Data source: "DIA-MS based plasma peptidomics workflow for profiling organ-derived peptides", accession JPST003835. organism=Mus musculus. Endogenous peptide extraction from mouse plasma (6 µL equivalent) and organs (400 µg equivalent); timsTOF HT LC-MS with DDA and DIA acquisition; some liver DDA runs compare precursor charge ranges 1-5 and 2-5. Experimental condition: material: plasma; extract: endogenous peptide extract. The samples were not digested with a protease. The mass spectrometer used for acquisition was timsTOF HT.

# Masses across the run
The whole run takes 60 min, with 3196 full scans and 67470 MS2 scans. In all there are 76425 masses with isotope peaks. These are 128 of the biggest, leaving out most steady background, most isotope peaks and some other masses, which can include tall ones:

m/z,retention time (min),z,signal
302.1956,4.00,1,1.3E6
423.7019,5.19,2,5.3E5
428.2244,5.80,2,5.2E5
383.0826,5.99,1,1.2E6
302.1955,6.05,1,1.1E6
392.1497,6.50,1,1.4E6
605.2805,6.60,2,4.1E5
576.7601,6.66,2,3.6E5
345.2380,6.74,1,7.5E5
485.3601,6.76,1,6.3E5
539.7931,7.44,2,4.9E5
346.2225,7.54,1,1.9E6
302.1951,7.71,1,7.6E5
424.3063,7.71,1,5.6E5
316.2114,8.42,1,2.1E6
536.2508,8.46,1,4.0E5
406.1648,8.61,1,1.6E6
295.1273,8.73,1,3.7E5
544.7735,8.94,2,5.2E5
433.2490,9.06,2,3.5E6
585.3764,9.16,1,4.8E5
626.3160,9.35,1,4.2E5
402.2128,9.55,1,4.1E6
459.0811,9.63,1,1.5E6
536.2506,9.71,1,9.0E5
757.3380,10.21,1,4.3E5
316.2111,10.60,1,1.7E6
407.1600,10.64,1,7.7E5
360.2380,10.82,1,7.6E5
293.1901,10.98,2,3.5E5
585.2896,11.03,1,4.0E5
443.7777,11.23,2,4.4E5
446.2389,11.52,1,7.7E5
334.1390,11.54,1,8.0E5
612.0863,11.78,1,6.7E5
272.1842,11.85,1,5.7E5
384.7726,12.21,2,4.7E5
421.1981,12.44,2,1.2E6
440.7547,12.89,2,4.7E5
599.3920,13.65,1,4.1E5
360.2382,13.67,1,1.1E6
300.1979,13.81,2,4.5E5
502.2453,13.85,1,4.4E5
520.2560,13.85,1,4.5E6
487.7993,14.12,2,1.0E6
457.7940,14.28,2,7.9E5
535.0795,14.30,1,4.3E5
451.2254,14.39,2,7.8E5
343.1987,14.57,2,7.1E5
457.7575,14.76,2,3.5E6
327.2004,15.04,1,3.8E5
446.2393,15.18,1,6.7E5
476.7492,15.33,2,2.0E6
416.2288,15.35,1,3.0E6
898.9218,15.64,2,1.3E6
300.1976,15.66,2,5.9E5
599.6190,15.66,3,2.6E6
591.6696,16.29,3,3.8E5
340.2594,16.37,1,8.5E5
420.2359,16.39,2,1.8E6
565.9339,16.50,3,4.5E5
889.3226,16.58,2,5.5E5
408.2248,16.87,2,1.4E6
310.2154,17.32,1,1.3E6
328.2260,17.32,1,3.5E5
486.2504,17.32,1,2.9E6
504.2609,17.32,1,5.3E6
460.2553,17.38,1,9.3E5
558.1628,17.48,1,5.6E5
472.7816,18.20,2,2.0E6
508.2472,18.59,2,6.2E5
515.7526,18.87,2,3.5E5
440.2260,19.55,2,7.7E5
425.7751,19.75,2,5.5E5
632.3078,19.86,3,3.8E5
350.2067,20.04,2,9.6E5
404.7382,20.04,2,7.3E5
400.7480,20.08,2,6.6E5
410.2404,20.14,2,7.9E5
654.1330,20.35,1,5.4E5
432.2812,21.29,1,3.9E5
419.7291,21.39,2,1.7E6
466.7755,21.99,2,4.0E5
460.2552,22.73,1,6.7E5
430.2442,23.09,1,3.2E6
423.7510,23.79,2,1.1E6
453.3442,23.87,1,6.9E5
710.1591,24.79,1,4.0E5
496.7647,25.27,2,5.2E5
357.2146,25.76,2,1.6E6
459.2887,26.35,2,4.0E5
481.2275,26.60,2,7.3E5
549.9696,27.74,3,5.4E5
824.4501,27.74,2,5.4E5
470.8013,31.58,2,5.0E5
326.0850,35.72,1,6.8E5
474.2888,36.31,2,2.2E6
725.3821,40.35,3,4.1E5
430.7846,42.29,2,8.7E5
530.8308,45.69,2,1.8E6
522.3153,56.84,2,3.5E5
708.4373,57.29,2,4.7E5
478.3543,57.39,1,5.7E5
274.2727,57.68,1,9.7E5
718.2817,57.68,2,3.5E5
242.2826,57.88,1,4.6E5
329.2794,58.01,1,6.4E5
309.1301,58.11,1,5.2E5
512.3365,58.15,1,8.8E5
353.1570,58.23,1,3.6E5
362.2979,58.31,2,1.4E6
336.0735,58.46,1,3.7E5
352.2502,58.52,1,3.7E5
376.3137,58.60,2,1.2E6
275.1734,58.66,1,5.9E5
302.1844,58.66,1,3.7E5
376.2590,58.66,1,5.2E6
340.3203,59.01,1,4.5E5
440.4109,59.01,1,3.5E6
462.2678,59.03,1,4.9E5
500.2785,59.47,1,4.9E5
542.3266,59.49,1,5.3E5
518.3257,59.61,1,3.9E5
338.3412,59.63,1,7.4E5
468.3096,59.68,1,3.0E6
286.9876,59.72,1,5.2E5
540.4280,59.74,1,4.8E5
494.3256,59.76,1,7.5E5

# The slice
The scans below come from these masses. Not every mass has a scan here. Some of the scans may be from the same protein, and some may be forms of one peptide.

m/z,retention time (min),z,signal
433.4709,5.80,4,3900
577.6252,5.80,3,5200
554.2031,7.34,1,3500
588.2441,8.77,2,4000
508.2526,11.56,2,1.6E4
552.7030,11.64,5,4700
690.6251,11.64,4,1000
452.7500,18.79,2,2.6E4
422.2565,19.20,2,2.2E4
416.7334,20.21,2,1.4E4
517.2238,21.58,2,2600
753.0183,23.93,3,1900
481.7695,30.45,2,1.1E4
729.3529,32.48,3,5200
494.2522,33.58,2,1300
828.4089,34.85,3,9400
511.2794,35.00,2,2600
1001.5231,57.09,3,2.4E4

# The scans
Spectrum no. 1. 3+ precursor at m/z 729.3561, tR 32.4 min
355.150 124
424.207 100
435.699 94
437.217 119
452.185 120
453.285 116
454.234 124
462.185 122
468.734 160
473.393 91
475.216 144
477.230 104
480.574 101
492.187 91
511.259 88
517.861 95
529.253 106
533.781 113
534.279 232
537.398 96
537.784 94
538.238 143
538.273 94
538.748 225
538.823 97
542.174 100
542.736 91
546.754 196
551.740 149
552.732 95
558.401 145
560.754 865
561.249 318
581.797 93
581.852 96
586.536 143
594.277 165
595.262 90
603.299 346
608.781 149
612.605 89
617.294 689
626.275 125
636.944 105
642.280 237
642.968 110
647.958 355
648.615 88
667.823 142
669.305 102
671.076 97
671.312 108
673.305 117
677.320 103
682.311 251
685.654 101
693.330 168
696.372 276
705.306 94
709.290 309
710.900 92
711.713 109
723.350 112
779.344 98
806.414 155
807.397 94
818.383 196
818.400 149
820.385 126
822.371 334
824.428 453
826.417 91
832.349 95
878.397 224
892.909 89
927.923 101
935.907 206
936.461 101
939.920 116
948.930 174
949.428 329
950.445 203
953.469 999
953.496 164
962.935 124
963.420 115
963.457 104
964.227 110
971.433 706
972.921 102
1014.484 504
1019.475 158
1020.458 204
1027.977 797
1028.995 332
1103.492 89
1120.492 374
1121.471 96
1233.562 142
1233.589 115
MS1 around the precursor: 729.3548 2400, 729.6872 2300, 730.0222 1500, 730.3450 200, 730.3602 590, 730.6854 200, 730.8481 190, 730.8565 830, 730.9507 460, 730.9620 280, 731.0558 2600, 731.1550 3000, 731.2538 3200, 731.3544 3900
What it could be:
#1 GTSDTKDLMGNIEQNEHAII	99%
Annotation:
y4 453.285
b5 462.185
y8-NH3++ 468.734
b9++ 475.216
y8++ 477.230
y9++ 533.781
b11-H2O++ 551.740
b11++ 560.754
y10-H2O++ 581.797
b12-NH3++ 608.781
b12++ 617.294
b13-NH3++ 673.305
y6 696.372
b7 705.306
prec-H2O+++ 723.350
y7-H2O 806.414
y7-NH3 807.397
b8 818.383
y7 824.428
b17++ 935.907
b9 949.428
y8 953.469
b18-NH3++ 962.935
b18++ 971.433
y18++ 1014.484
b19-NH3++ 1019.475
b19++ 1027.977
b11 1120.492
b12 1233.589

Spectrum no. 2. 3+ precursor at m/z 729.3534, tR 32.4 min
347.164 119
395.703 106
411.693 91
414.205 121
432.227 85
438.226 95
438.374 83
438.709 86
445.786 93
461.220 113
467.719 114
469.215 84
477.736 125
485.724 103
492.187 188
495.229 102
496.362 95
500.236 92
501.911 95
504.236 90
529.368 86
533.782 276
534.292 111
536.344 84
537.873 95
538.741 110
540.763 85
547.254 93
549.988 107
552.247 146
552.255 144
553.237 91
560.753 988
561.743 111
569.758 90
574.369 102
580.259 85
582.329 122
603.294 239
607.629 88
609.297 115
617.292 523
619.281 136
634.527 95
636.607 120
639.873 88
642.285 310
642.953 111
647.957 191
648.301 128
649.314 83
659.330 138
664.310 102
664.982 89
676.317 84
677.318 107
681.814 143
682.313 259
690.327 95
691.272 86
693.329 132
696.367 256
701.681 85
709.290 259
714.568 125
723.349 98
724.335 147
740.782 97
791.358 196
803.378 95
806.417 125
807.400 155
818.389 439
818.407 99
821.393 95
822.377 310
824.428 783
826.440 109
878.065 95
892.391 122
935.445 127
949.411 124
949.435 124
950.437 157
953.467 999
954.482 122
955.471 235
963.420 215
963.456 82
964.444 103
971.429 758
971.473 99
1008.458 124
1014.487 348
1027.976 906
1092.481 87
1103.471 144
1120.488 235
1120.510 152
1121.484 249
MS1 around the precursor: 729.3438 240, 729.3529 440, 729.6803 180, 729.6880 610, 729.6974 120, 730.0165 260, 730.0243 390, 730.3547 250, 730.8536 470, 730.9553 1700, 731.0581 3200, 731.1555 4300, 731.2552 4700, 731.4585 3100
The same precursor as scan 1 and at about the same time. Recurring here: scan 1's b12++, b18++, b19++, y6, y7, y8, y9++ and y18++.
What it could be:
#1 GTSDTKDLMGNIEQNEHAII	99%
Annotation:
y9++ 533.782
b11++ 560.753
y5 582.329
b12++ 617.292
y12-NH3++ 676.317
b13++ 681.814
y6 696.367
prec-H2O+++ 723.349
y7-H2O 806.417
y7-NH3 807.400
b8 818.389
y7 824.428
y8-H2O 935.445
b9 949.435
y8 953.467
b18++ 971.429
y18++ 1014.487
b19++ 1027.976
b11-NH3 1103.471
b11 1120.488
b11 isotope 1121.484

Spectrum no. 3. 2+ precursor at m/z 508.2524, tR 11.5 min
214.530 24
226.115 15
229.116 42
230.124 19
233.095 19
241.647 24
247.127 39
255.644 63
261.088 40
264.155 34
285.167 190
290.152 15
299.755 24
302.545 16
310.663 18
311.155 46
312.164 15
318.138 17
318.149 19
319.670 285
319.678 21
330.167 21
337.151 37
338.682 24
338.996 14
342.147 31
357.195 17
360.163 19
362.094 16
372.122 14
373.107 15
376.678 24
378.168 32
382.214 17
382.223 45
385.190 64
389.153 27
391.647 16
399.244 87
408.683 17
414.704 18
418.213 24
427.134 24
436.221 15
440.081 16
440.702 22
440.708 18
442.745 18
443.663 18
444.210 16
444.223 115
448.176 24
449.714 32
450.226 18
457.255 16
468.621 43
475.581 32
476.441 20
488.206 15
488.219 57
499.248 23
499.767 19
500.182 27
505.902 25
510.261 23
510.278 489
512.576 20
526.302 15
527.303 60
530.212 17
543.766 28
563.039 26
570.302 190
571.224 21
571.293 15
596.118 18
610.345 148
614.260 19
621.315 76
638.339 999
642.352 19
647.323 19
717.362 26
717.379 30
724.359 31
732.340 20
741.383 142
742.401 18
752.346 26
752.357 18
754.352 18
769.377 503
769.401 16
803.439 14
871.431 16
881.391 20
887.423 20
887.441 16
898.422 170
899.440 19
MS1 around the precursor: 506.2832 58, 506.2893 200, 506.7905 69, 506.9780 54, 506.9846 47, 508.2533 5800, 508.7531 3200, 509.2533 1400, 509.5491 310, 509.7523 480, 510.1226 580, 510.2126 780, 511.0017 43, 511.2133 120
What it could be:
#1 RGAPQQMEV	99%
Annotation:
y2-H2O 229.116
internal ME-CO 233.095
y2 247.127
b5++ 255.644
internal ME 261.088
b3 285.167
b6-H2O++ 310.663
b6-NH3++ 311.155
b6++ 319.670
y3-H2O 360.163
b7-NH3++ 376.678
y3 378.168
b4 382.223
b7++ 385.190
b8-H2O++ 440.708
b8++ 449.714
y4-H2O 488.219
prec-H2O++ 499.248
b5 510.278
a6 610.345
internal PQQME 614.260
b6-NH3 621.315
b6 638.339
a7 741.383
b7-NH3 752.346
b7 769.377
b8-NH3 881.391
b8 898.422

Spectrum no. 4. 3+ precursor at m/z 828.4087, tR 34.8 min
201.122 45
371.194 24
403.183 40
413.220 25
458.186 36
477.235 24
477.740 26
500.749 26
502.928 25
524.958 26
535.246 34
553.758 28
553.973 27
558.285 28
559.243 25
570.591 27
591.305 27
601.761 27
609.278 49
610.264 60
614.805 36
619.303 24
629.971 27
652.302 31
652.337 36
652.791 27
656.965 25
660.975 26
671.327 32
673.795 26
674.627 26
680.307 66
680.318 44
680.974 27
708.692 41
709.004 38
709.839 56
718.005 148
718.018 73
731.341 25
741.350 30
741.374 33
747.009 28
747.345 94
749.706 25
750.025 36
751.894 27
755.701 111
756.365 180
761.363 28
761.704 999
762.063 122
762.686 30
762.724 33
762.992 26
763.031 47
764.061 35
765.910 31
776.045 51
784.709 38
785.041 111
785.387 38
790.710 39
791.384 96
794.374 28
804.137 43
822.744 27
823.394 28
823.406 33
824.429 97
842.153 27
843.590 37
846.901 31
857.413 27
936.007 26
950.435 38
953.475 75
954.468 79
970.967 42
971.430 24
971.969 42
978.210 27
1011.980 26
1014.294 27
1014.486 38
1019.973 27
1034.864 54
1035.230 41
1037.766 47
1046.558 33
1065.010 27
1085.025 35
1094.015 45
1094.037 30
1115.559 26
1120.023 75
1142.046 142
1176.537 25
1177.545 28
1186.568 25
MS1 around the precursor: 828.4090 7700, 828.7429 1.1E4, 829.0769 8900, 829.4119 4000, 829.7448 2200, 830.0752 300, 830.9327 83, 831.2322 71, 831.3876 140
Relative to scan 1, this peptide measures about 297.16 Da heavier. Shared peaks include scan 1's y7, y8, y8++ and y18++. Shifted by that mass, divided by the ion's charge: scan 1's b8 to 1115.559 (b11 here), b18++ to 1120.023 (b21++ here).
What it could be:
#1 LSPGTSDTKDLMGNIEQNEHAII	99%
Annotation:
b2 201.122
y8++ 477.235
y8++ isotope 477.740
b11++ 558.285
b12-H2O++ 614.805
y11++ 619.303
b13++ 652.302
b8-H2O 741.350
y13++ 741.374
y21+++ 761.704
y22+++ 790.710
prec-NH3+++ 822.744
y7 824.429
y8 953.475
y17++ 970.967
y18++ 1014.486
y19++ 1065.010
y20-NH3++ 1085.025
b11 1115.559
b21++ 1120.023
y21++ 1142.046

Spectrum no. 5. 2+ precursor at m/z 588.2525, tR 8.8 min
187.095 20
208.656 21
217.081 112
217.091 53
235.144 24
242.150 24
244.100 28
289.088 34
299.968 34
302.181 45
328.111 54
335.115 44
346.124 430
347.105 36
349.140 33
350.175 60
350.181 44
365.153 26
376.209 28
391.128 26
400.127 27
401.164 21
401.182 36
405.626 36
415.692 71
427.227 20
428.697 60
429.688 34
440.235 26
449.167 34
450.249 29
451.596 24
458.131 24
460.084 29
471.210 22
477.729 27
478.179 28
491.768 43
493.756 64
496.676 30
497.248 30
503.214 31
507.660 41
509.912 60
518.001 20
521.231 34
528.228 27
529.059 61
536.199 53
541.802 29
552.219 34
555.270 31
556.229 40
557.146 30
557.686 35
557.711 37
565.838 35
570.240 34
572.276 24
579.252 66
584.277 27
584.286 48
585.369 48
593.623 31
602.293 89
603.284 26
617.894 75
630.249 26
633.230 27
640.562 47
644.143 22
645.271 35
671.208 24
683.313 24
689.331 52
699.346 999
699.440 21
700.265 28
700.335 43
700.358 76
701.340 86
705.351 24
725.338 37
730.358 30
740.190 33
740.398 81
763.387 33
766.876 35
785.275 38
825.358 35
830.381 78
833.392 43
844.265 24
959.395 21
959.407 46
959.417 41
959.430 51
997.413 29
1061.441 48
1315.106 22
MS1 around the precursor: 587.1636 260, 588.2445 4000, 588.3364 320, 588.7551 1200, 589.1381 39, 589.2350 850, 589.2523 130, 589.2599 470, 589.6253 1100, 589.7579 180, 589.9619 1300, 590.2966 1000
What it could be:
#1 SEEMPGERGSP	85%
Annotation:
b2 217.081
b3-H2O 328.111
b3 346.124
y7++ 350.175
y8++ 415.692
y9-H2O++ 471.210
internal PGERG 497.248
prec-H2O++ 579.252
y6-H2O 584.277
y6 602.293
y7 699.346
y8 830.381
y9 959.430

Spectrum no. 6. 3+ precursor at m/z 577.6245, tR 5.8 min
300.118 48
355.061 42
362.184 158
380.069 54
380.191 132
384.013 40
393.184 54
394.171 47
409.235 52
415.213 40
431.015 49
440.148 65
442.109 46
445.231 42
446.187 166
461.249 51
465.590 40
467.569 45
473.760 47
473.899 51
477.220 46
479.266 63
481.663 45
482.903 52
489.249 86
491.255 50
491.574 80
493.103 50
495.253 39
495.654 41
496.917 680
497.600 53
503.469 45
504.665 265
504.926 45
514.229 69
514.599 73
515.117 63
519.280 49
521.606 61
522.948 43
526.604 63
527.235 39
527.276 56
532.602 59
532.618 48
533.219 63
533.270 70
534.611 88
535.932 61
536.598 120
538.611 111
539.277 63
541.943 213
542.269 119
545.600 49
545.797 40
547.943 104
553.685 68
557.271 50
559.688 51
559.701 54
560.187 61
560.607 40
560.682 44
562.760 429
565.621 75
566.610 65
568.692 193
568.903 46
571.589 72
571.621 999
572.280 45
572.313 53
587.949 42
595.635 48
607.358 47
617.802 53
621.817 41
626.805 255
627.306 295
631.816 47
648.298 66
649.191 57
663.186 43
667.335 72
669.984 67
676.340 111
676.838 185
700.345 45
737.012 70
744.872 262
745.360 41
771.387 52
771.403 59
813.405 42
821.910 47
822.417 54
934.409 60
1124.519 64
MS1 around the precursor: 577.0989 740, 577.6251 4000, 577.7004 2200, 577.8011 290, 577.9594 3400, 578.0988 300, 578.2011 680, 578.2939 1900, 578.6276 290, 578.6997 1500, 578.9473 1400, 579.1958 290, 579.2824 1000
What it could be:
#1 ELHVKPGGQHREDGTA	90%
Annotation:
b3-H2O 362.184
b3 380.191
y7++ 393.184
b4-H2O 461.249
b9++ 473.760
internal PGGQH 477.220
b4 479.266
y14+++ 496.917
y10++ 514.229
y15+++ 534.611
y11++ 562.760
prec-H2O+++ 571.621
b5 607.358
y12-H2O++ 617.802
y12++ 626.805
y12++ isotope 627.306
y6 648.298
y13-H2O++ 667.335
y13++ 676.340
y14++ 744.872
y11 1124.519

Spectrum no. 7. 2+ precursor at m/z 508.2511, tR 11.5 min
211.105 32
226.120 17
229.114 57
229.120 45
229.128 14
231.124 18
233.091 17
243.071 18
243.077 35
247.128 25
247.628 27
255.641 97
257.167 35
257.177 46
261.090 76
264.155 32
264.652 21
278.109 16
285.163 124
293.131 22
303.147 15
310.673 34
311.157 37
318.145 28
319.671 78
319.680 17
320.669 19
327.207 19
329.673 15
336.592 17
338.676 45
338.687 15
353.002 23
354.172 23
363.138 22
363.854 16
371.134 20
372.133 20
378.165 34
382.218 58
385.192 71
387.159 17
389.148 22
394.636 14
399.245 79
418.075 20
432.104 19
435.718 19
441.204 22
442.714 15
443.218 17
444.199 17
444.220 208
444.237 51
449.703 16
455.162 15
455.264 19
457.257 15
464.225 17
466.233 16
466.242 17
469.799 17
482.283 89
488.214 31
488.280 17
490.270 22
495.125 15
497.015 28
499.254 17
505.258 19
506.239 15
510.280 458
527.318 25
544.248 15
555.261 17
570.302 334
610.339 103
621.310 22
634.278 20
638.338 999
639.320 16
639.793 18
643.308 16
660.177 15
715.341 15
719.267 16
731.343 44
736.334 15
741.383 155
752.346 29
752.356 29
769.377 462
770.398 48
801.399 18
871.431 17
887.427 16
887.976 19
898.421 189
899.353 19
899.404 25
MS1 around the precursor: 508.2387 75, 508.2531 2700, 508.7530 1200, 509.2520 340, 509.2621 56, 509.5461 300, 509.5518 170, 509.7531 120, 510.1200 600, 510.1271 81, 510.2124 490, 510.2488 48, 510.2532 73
Same precursor as scan 3 and at about the same time. Recurring here: scan 3's b5++, b6, b6++, b7, b7++, b8, y2 and y3.
What it could be:
#1 RGAPQQMEV	99%
Annotation:
y2-H2O 229.120
internal ME-H2O 243.077
y2 247.128
b5++ 255.641
a3 257.167
internal ME 261.090
b3 285.163
b6-NH3++ 311.157
b6++ 319.671
internal QME-H2O 371.134
y3 378.165
b4 382.218
b7++ 385.192
internal QME 389.148
b8-NH3++ 441.204
a5 482.283
y4-H2O 488.214
prec-H2O++ 499.254
b5 510.280
a6 610.339
b6-NH3 621.310
y5 634.278
b6 638.338
y6 731.343
a7 741.383
b7-NH3 752.346
b7 769.377
b8 898.421

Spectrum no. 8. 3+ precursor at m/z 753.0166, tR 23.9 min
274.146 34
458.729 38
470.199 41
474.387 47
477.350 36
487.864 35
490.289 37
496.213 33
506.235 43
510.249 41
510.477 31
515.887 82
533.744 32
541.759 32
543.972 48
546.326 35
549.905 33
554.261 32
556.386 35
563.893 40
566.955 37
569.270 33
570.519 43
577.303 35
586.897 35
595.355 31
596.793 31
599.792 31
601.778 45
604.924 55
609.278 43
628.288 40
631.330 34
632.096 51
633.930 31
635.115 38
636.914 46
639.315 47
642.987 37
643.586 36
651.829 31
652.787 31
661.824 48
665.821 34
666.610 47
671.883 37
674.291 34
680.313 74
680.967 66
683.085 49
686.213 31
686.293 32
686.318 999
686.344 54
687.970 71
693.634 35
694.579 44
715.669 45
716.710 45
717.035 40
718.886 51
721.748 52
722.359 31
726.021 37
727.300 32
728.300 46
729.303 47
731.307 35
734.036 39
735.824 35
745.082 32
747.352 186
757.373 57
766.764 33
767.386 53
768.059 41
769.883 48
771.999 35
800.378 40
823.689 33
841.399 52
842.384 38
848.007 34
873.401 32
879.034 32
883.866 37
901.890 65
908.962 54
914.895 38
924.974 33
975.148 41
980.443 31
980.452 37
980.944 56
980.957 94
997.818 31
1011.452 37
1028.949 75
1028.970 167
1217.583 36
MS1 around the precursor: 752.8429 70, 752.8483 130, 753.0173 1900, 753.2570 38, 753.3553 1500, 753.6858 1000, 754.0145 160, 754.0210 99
Relative to scan 4, the neutral mass is about 226.18 Da lighter. Shifted by that mass, divided by the ion's charge: that scan's y8 to 727.300 (y6 here), y13++ to 628.288 (y11++ here), y21++ to 1028.970 (y19++ here), y21+++ to 686.318 (y19+++ here).
What it could be:
#1 LSPGTSDTKDLMGNIEQNEHA	90%
Annotation:
y4 470.199
y9++ 506.235
y11++ 628.288
y19+++ 686.318
y6 727.300
prec-NH3+++ 747.352
b15-NH3++ 757.373
y14++ 800.378
y18++ 980.443
y18++ isotope 980.944
y9 1011.452
y19++ 1028.970

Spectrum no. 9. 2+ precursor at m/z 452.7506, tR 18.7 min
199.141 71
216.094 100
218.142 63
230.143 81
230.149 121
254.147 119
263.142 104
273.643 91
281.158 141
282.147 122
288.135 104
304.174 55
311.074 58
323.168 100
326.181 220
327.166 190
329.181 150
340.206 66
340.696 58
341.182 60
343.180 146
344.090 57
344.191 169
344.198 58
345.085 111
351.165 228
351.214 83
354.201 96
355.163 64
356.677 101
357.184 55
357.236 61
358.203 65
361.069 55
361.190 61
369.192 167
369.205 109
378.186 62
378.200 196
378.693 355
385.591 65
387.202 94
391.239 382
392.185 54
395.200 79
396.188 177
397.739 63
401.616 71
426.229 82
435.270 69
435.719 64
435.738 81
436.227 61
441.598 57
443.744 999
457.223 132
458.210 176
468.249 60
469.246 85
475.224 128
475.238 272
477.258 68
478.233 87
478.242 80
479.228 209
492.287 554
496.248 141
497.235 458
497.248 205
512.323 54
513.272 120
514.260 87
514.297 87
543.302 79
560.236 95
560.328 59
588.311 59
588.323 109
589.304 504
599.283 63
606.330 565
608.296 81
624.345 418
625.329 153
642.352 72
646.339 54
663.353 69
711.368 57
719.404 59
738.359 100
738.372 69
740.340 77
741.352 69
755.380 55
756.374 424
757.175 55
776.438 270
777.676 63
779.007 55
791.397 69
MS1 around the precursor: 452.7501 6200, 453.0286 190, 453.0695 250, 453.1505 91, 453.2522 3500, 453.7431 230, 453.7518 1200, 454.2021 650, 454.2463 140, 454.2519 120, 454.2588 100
What it could be:
#1 QGINTKMI	99%
Annotation:
internal TK 230.149
y2 263.142
b3-H2O 281.158
b3-NH3 282.147
internal NTK-H2O 326.181
internal INT 329.181
internal TKM-H2O 343.180
internal NTK 344.191
internal TKM 361.190
b7-H2O++ 378.200
b7-NH3++ 378.693
b7++ 387.202
y3 391.239
b4-H2O 395.200
b4-NH3 396.188
prec-H2O++ 443.744
y4 492.287
b5-H2O 496.248
b5-NH3 497.235
b5 514.260
y5-H2O 588.323
y5-NH3 589.304
y5 606.330
b6-H2O 624.345
b6-NH3 625.329
b6 642.352
y6 719.404
b7-H2O 755.380
b7-NH3 756.374
y7 776.438

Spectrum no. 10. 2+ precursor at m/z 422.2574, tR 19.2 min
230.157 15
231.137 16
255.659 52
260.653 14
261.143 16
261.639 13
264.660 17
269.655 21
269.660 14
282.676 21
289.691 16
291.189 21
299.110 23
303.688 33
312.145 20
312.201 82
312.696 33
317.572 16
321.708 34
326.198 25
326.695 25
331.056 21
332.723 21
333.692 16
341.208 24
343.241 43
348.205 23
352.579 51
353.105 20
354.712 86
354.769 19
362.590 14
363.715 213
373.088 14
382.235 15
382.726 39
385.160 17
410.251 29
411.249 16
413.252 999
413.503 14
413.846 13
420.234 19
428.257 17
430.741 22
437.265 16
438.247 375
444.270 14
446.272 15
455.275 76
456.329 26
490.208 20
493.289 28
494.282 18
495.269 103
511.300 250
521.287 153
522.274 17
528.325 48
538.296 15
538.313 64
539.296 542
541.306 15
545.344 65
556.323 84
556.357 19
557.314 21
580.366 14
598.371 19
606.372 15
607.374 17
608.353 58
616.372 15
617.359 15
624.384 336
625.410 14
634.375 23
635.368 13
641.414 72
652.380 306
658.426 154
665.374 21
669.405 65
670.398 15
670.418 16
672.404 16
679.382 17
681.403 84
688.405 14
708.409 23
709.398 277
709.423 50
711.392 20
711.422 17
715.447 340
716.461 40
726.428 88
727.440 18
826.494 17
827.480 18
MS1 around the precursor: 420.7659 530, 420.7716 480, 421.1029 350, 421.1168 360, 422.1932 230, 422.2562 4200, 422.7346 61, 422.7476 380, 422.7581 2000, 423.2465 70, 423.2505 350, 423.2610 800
What it could be:
#1 QGLRTIGV	99%
Annotation:
y5-NH3++ 264.660
b5-H2O++ 269.660
b6-H2O++ 326.198
b6-NH3++ 326.695
b7-H2O++ 354.712
b7++ 363.715
prec-H2O++ 413.252
b4-H2O 437.265
b4-NH3 438.247
b4 455.275
a5 528.325
b5-H2O 538.313
b5-NH3 539.296
y5 545.344
b5 556.323
a6 641.414
b6-NH3 652.380
y6 658.426
b6 669.405
b7-H2O 708.409
b7-NH3 709.398
y7 715.447
b7 726.428

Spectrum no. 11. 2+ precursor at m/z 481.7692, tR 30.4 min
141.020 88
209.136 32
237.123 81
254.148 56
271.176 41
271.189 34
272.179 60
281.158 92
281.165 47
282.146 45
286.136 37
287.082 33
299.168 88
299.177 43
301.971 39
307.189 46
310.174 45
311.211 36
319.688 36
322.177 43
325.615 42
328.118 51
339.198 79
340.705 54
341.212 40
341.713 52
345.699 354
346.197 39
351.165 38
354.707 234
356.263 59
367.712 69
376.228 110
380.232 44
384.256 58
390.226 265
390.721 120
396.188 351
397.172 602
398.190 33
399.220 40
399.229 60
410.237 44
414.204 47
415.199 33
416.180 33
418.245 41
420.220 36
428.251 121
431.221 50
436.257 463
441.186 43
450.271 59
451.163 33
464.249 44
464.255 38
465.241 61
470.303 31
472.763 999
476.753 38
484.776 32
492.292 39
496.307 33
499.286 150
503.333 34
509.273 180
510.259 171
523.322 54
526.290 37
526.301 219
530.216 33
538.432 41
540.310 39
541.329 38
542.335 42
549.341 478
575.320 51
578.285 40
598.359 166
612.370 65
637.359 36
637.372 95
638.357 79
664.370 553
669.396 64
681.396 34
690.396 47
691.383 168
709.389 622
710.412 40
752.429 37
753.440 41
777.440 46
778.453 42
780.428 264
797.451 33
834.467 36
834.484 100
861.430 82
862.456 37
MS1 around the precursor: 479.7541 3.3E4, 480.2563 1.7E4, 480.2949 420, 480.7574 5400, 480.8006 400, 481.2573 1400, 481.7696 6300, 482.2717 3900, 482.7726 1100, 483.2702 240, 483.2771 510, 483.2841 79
What it could be:
#1 QGLDIKAAF	99%
Annotation:
y2 237.123
a3 271.176
b3-H2O 281.158
b3-NH3 282.146
b3 299.168
b7-H2O++ 354.707
b8-H2O++ 390.226
b8-NH3++ 390.721
b4-H2O 396.188
b4-NH3 397.172
b8++ 399.229
b4 414.204
y4-H2O 418.245
internal DIKA 428.251
y4 436.257
prec-H2O++ 472.763
b5-H2O 509.273
b5-NH3 510.259
y5 549.341
b6-H2O 637.372
b6-NH3 638.357
y6 664.370
b7-NH3 709.389
y7 777.440
b8-NH3 780.428
b8 797.451
y8 834.467

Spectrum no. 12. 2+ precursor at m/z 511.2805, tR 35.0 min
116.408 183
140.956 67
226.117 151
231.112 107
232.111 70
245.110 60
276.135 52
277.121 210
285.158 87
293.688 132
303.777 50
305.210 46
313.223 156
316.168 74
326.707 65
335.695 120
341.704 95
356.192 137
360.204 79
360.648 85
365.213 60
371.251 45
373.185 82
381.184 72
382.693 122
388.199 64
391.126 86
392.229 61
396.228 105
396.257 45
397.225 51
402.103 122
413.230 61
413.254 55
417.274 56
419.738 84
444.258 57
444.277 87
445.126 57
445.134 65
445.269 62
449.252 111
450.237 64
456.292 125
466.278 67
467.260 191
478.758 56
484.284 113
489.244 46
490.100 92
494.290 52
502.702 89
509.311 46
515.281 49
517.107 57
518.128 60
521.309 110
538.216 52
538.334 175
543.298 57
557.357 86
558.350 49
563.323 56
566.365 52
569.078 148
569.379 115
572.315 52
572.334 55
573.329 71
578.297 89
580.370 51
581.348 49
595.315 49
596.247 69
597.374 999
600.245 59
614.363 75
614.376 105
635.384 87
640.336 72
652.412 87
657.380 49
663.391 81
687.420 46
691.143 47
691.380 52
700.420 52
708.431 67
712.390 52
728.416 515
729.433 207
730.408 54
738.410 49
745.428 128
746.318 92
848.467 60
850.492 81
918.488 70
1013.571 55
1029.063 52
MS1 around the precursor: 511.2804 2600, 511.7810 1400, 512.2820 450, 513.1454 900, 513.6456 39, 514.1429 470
What it could be:
#1 NGLKALMQF	99%
Annotation:
y2-H2O 276.135
y2-NH3 277.121
b3 285.158
internal LKA 313.223
b4-NH3 396.228
b4 413.254
b8-H2O++ 419.738
a5 456.292
b5-H2O 466.278
b5-NH3 467.260
b5 484.284
a6 569.379
b6 597.374
a7 700.420
b7 728.416
y7 850.492

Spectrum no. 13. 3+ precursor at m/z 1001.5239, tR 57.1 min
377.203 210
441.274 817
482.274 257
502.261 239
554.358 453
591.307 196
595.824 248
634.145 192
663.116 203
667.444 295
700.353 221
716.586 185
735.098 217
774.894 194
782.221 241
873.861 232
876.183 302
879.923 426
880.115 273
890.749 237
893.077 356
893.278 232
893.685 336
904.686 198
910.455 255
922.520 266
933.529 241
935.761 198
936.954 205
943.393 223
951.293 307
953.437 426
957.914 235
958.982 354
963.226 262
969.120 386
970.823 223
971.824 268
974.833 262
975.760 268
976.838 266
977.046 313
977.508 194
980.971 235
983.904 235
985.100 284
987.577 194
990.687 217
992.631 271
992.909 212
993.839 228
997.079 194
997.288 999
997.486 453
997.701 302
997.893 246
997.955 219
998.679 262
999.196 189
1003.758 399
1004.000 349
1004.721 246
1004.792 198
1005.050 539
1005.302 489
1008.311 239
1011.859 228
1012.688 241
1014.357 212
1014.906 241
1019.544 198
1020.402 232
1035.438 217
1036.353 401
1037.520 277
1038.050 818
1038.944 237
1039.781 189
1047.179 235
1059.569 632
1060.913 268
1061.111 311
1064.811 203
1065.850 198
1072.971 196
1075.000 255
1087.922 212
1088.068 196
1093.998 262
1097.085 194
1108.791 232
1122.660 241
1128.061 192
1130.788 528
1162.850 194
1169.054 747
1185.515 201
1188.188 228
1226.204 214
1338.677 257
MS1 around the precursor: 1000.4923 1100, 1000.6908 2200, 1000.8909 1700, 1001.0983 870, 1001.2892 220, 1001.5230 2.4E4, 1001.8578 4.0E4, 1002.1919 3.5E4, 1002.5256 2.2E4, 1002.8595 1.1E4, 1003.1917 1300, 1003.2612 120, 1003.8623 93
What it could be: unidentified

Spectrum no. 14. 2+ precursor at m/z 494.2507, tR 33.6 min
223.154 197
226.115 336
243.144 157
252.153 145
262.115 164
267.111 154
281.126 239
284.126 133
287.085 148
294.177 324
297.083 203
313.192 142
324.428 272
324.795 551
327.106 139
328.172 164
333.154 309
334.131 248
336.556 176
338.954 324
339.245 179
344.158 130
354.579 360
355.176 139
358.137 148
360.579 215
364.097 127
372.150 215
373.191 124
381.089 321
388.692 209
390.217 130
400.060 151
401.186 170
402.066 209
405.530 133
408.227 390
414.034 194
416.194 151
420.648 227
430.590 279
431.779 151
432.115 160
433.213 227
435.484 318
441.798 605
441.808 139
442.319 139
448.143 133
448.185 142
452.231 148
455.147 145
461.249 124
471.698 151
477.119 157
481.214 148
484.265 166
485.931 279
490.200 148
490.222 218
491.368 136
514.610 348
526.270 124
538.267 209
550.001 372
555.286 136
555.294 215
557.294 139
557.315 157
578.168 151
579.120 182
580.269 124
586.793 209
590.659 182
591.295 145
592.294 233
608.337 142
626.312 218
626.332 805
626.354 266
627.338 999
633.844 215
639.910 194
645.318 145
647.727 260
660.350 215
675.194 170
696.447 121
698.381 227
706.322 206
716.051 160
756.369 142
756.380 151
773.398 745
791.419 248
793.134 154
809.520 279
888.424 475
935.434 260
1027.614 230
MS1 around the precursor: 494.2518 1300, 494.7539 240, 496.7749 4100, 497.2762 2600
What it could be:
#1 VDFAFNKF	99%
Annotation:
y2 294.177
b3-H2O 344.158
y3-H2O 390.217
y3 408.227
b4 433.213
y4-NH3 538.267
y4 555.294
b5 580.269
y5 626.332
y6-NH3 756.369
y6 773.398
y7 888.424

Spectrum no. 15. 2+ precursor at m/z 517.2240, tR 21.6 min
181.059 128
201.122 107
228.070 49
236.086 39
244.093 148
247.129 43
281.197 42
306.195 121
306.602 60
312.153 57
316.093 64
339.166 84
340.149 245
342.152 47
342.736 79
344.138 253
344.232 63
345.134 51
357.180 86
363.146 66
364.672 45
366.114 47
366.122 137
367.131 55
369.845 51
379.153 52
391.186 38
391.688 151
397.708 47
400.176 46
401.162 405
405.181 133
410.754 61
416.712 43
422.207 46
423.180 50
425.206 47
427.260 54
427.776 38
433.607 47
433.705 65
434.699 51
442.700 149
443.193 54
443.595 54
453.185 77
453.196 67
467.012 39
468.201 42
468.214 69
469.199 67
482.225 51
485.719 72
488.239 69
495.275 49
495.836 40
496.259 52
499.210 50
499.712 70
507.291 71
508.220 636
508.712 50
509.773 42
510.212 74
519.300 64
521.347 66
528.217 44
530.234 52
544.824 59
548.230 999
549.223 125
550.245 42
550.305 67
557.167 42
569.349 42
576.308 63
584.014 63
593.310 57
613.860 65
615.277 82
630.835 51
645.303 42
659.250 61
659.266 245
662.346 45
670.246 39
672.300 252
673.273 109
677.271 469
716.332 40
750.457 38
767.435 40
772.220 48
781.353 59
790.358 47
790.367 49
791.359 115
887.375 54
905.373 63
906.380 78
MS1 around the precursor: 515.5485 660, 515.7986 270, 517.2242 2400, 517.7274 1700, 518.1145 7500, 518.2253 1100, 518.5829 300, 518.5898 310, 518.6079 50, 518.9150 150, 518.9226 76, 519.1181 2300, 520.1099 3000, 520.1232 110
What it could be:
#1 QDLEFGHGM	98%
Annotation:
b2 244.093
b3-H2O 339.166
b3-NH3 340.149
y3 344.138
b3 357.180
y4 401.162
b7-H2O++ 405.181
b8++ 442.700
y8++ 453.196
b4-H2O 468.214
b4-NH3 469.199
prec-H2O++ 508.220
prec-NH3++ 508.712
y5 548.230
b5-H2O 615.277
y6-H2O 659.266
b6-H2O 672.300
y6 677.271
y7 790.358
y8-H2O 887.375
y8 905.373

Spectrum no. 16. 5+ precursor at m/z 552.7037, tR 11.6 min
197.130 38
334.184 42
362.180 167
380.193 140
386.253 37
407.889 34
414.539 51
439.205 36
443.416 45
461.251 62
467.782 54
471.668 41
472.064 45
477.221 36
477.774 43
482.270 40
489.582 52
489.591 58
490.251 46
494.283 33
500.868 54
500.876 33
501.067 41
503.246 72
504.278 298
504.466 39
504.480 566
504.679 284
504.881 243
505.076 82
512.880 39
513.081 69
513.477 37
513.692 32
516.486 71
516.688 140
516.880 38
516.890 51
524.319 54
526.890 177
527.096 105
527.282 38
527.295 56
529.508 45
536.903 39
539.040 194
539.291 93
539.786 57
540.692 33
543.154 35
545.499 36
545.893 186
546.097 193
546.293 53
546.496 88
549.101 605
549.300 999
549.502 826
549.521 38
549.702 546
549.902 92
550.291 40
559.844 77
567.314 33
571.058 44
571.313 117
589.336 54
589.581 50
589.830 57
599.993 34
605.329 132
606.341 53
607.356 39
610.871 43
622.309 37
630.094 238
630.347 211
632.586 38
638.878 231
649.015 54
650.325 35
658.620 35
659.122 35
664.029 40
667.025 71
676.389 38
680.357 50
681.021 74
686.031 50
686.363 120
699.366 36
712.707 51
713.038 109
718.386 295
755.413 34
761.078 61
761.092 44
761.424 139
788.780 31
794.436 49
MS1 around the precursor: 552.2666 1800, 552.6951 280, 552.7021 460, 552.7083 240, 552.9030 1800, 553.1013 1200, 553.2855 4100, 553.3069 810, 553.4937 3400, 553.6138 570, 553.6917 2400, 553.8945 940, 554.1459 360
What it could be:
#1 ELHVKPGGQHREDGTALQLAKRRY	90%
Annotation:
b3-H2O 362.180
b3 380.193
b4-H2O 461.251
y7++ 467.782
internal PGGQH 477.221
y3 494.283
y22^5 504.278
y22^5 isotope 504.480
y22^5 2nd isotope 504.679
y22^5 3rd isotope 504.881
y8++ 524.319
y23^5 526.890
y23^5 isotope 527.096
y23^5 2nd isotope 527.295
prec-H2O^5 549.101
prec-NH3^5 549.300
prec-NH3^5 isotope 549.502
prec-NH3^5 2nd isotope 549.702
prec-NH3^5 3rd isotope 549.902
y9++ 559.844
y15+++ 605.329
b5 607.356
y11++ 638.878
y17+++ 667.025
y5-NH3 676.389
y18+++ 686.031
y18+++ isotope 686.363
y19+++ 718.386
y20+++ 761.078
b7 761.424

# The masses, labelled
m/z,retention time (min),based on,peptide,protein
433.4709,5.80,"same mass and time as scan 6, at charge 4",ELHVKPGGQHREDGTA,Dsg3
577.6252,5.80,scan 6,ELHVKPGGQHREDGTA,Dsg3
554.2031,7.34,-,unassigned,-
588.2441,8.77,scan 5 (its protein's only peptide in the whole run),SEEMPGERGSP,Ambn (rests on one peptide)
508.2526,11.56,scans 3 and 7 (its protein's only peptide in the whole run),RGAPQQMEV,Fubp3 (rests on one peptide)
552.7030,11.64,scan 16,ELHVKPGGQHREDGTALQLAKRRY,Dsg3
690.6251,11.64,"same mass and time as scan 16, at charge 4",ELHVKPGGQHREDGTALQLAKRRY,Dsg3
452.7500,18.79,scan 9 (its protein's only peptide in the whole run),QGINTKMI,Aox3 (rests on one peptide)
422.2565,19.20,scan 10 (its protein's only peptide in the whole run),QGLRTIGV,Dnm2 (or a close relative) (rests on one peptide)
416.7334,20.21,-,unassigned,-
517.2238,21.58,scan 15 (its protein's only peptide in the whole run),QDLEFGHGM,Arhgap45 (rests on one peptide)
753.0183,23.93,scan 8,LSPGTSDTKDLMGNIEQNEHA,Mrc1
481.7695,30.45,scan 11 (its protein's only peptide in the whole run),QGLDIKAAF,Palld (rests on one peptide)
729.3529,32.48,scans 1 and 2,GTSDTKDLMGNIEQNEHAII,Mrc1
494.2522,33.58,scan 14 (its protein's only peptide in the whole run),VDFAFNKF,Itgb5 (rests on one peptide)
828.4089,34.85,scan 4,LSPGTSDTKDLMGNIEQNEHAII,Mrc1
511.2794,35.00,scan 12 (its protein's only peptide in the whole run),NGLKALMQF,Ubr1 (rests on one peptide)
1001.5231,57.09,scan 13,unassigned,-

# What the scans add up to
- Scans 1, 2, 4 and 8: 3 peptides of Macrophage mannose receptor 1 (Mrc1, Q61830). These scans cover residues 1434-1456 of its 1456 residues.
- Scans 6 and 16: 2 peptides of Desmoglein-3 (Dsg3, O35902). These scans cover residues 24-47 of its 993 residues.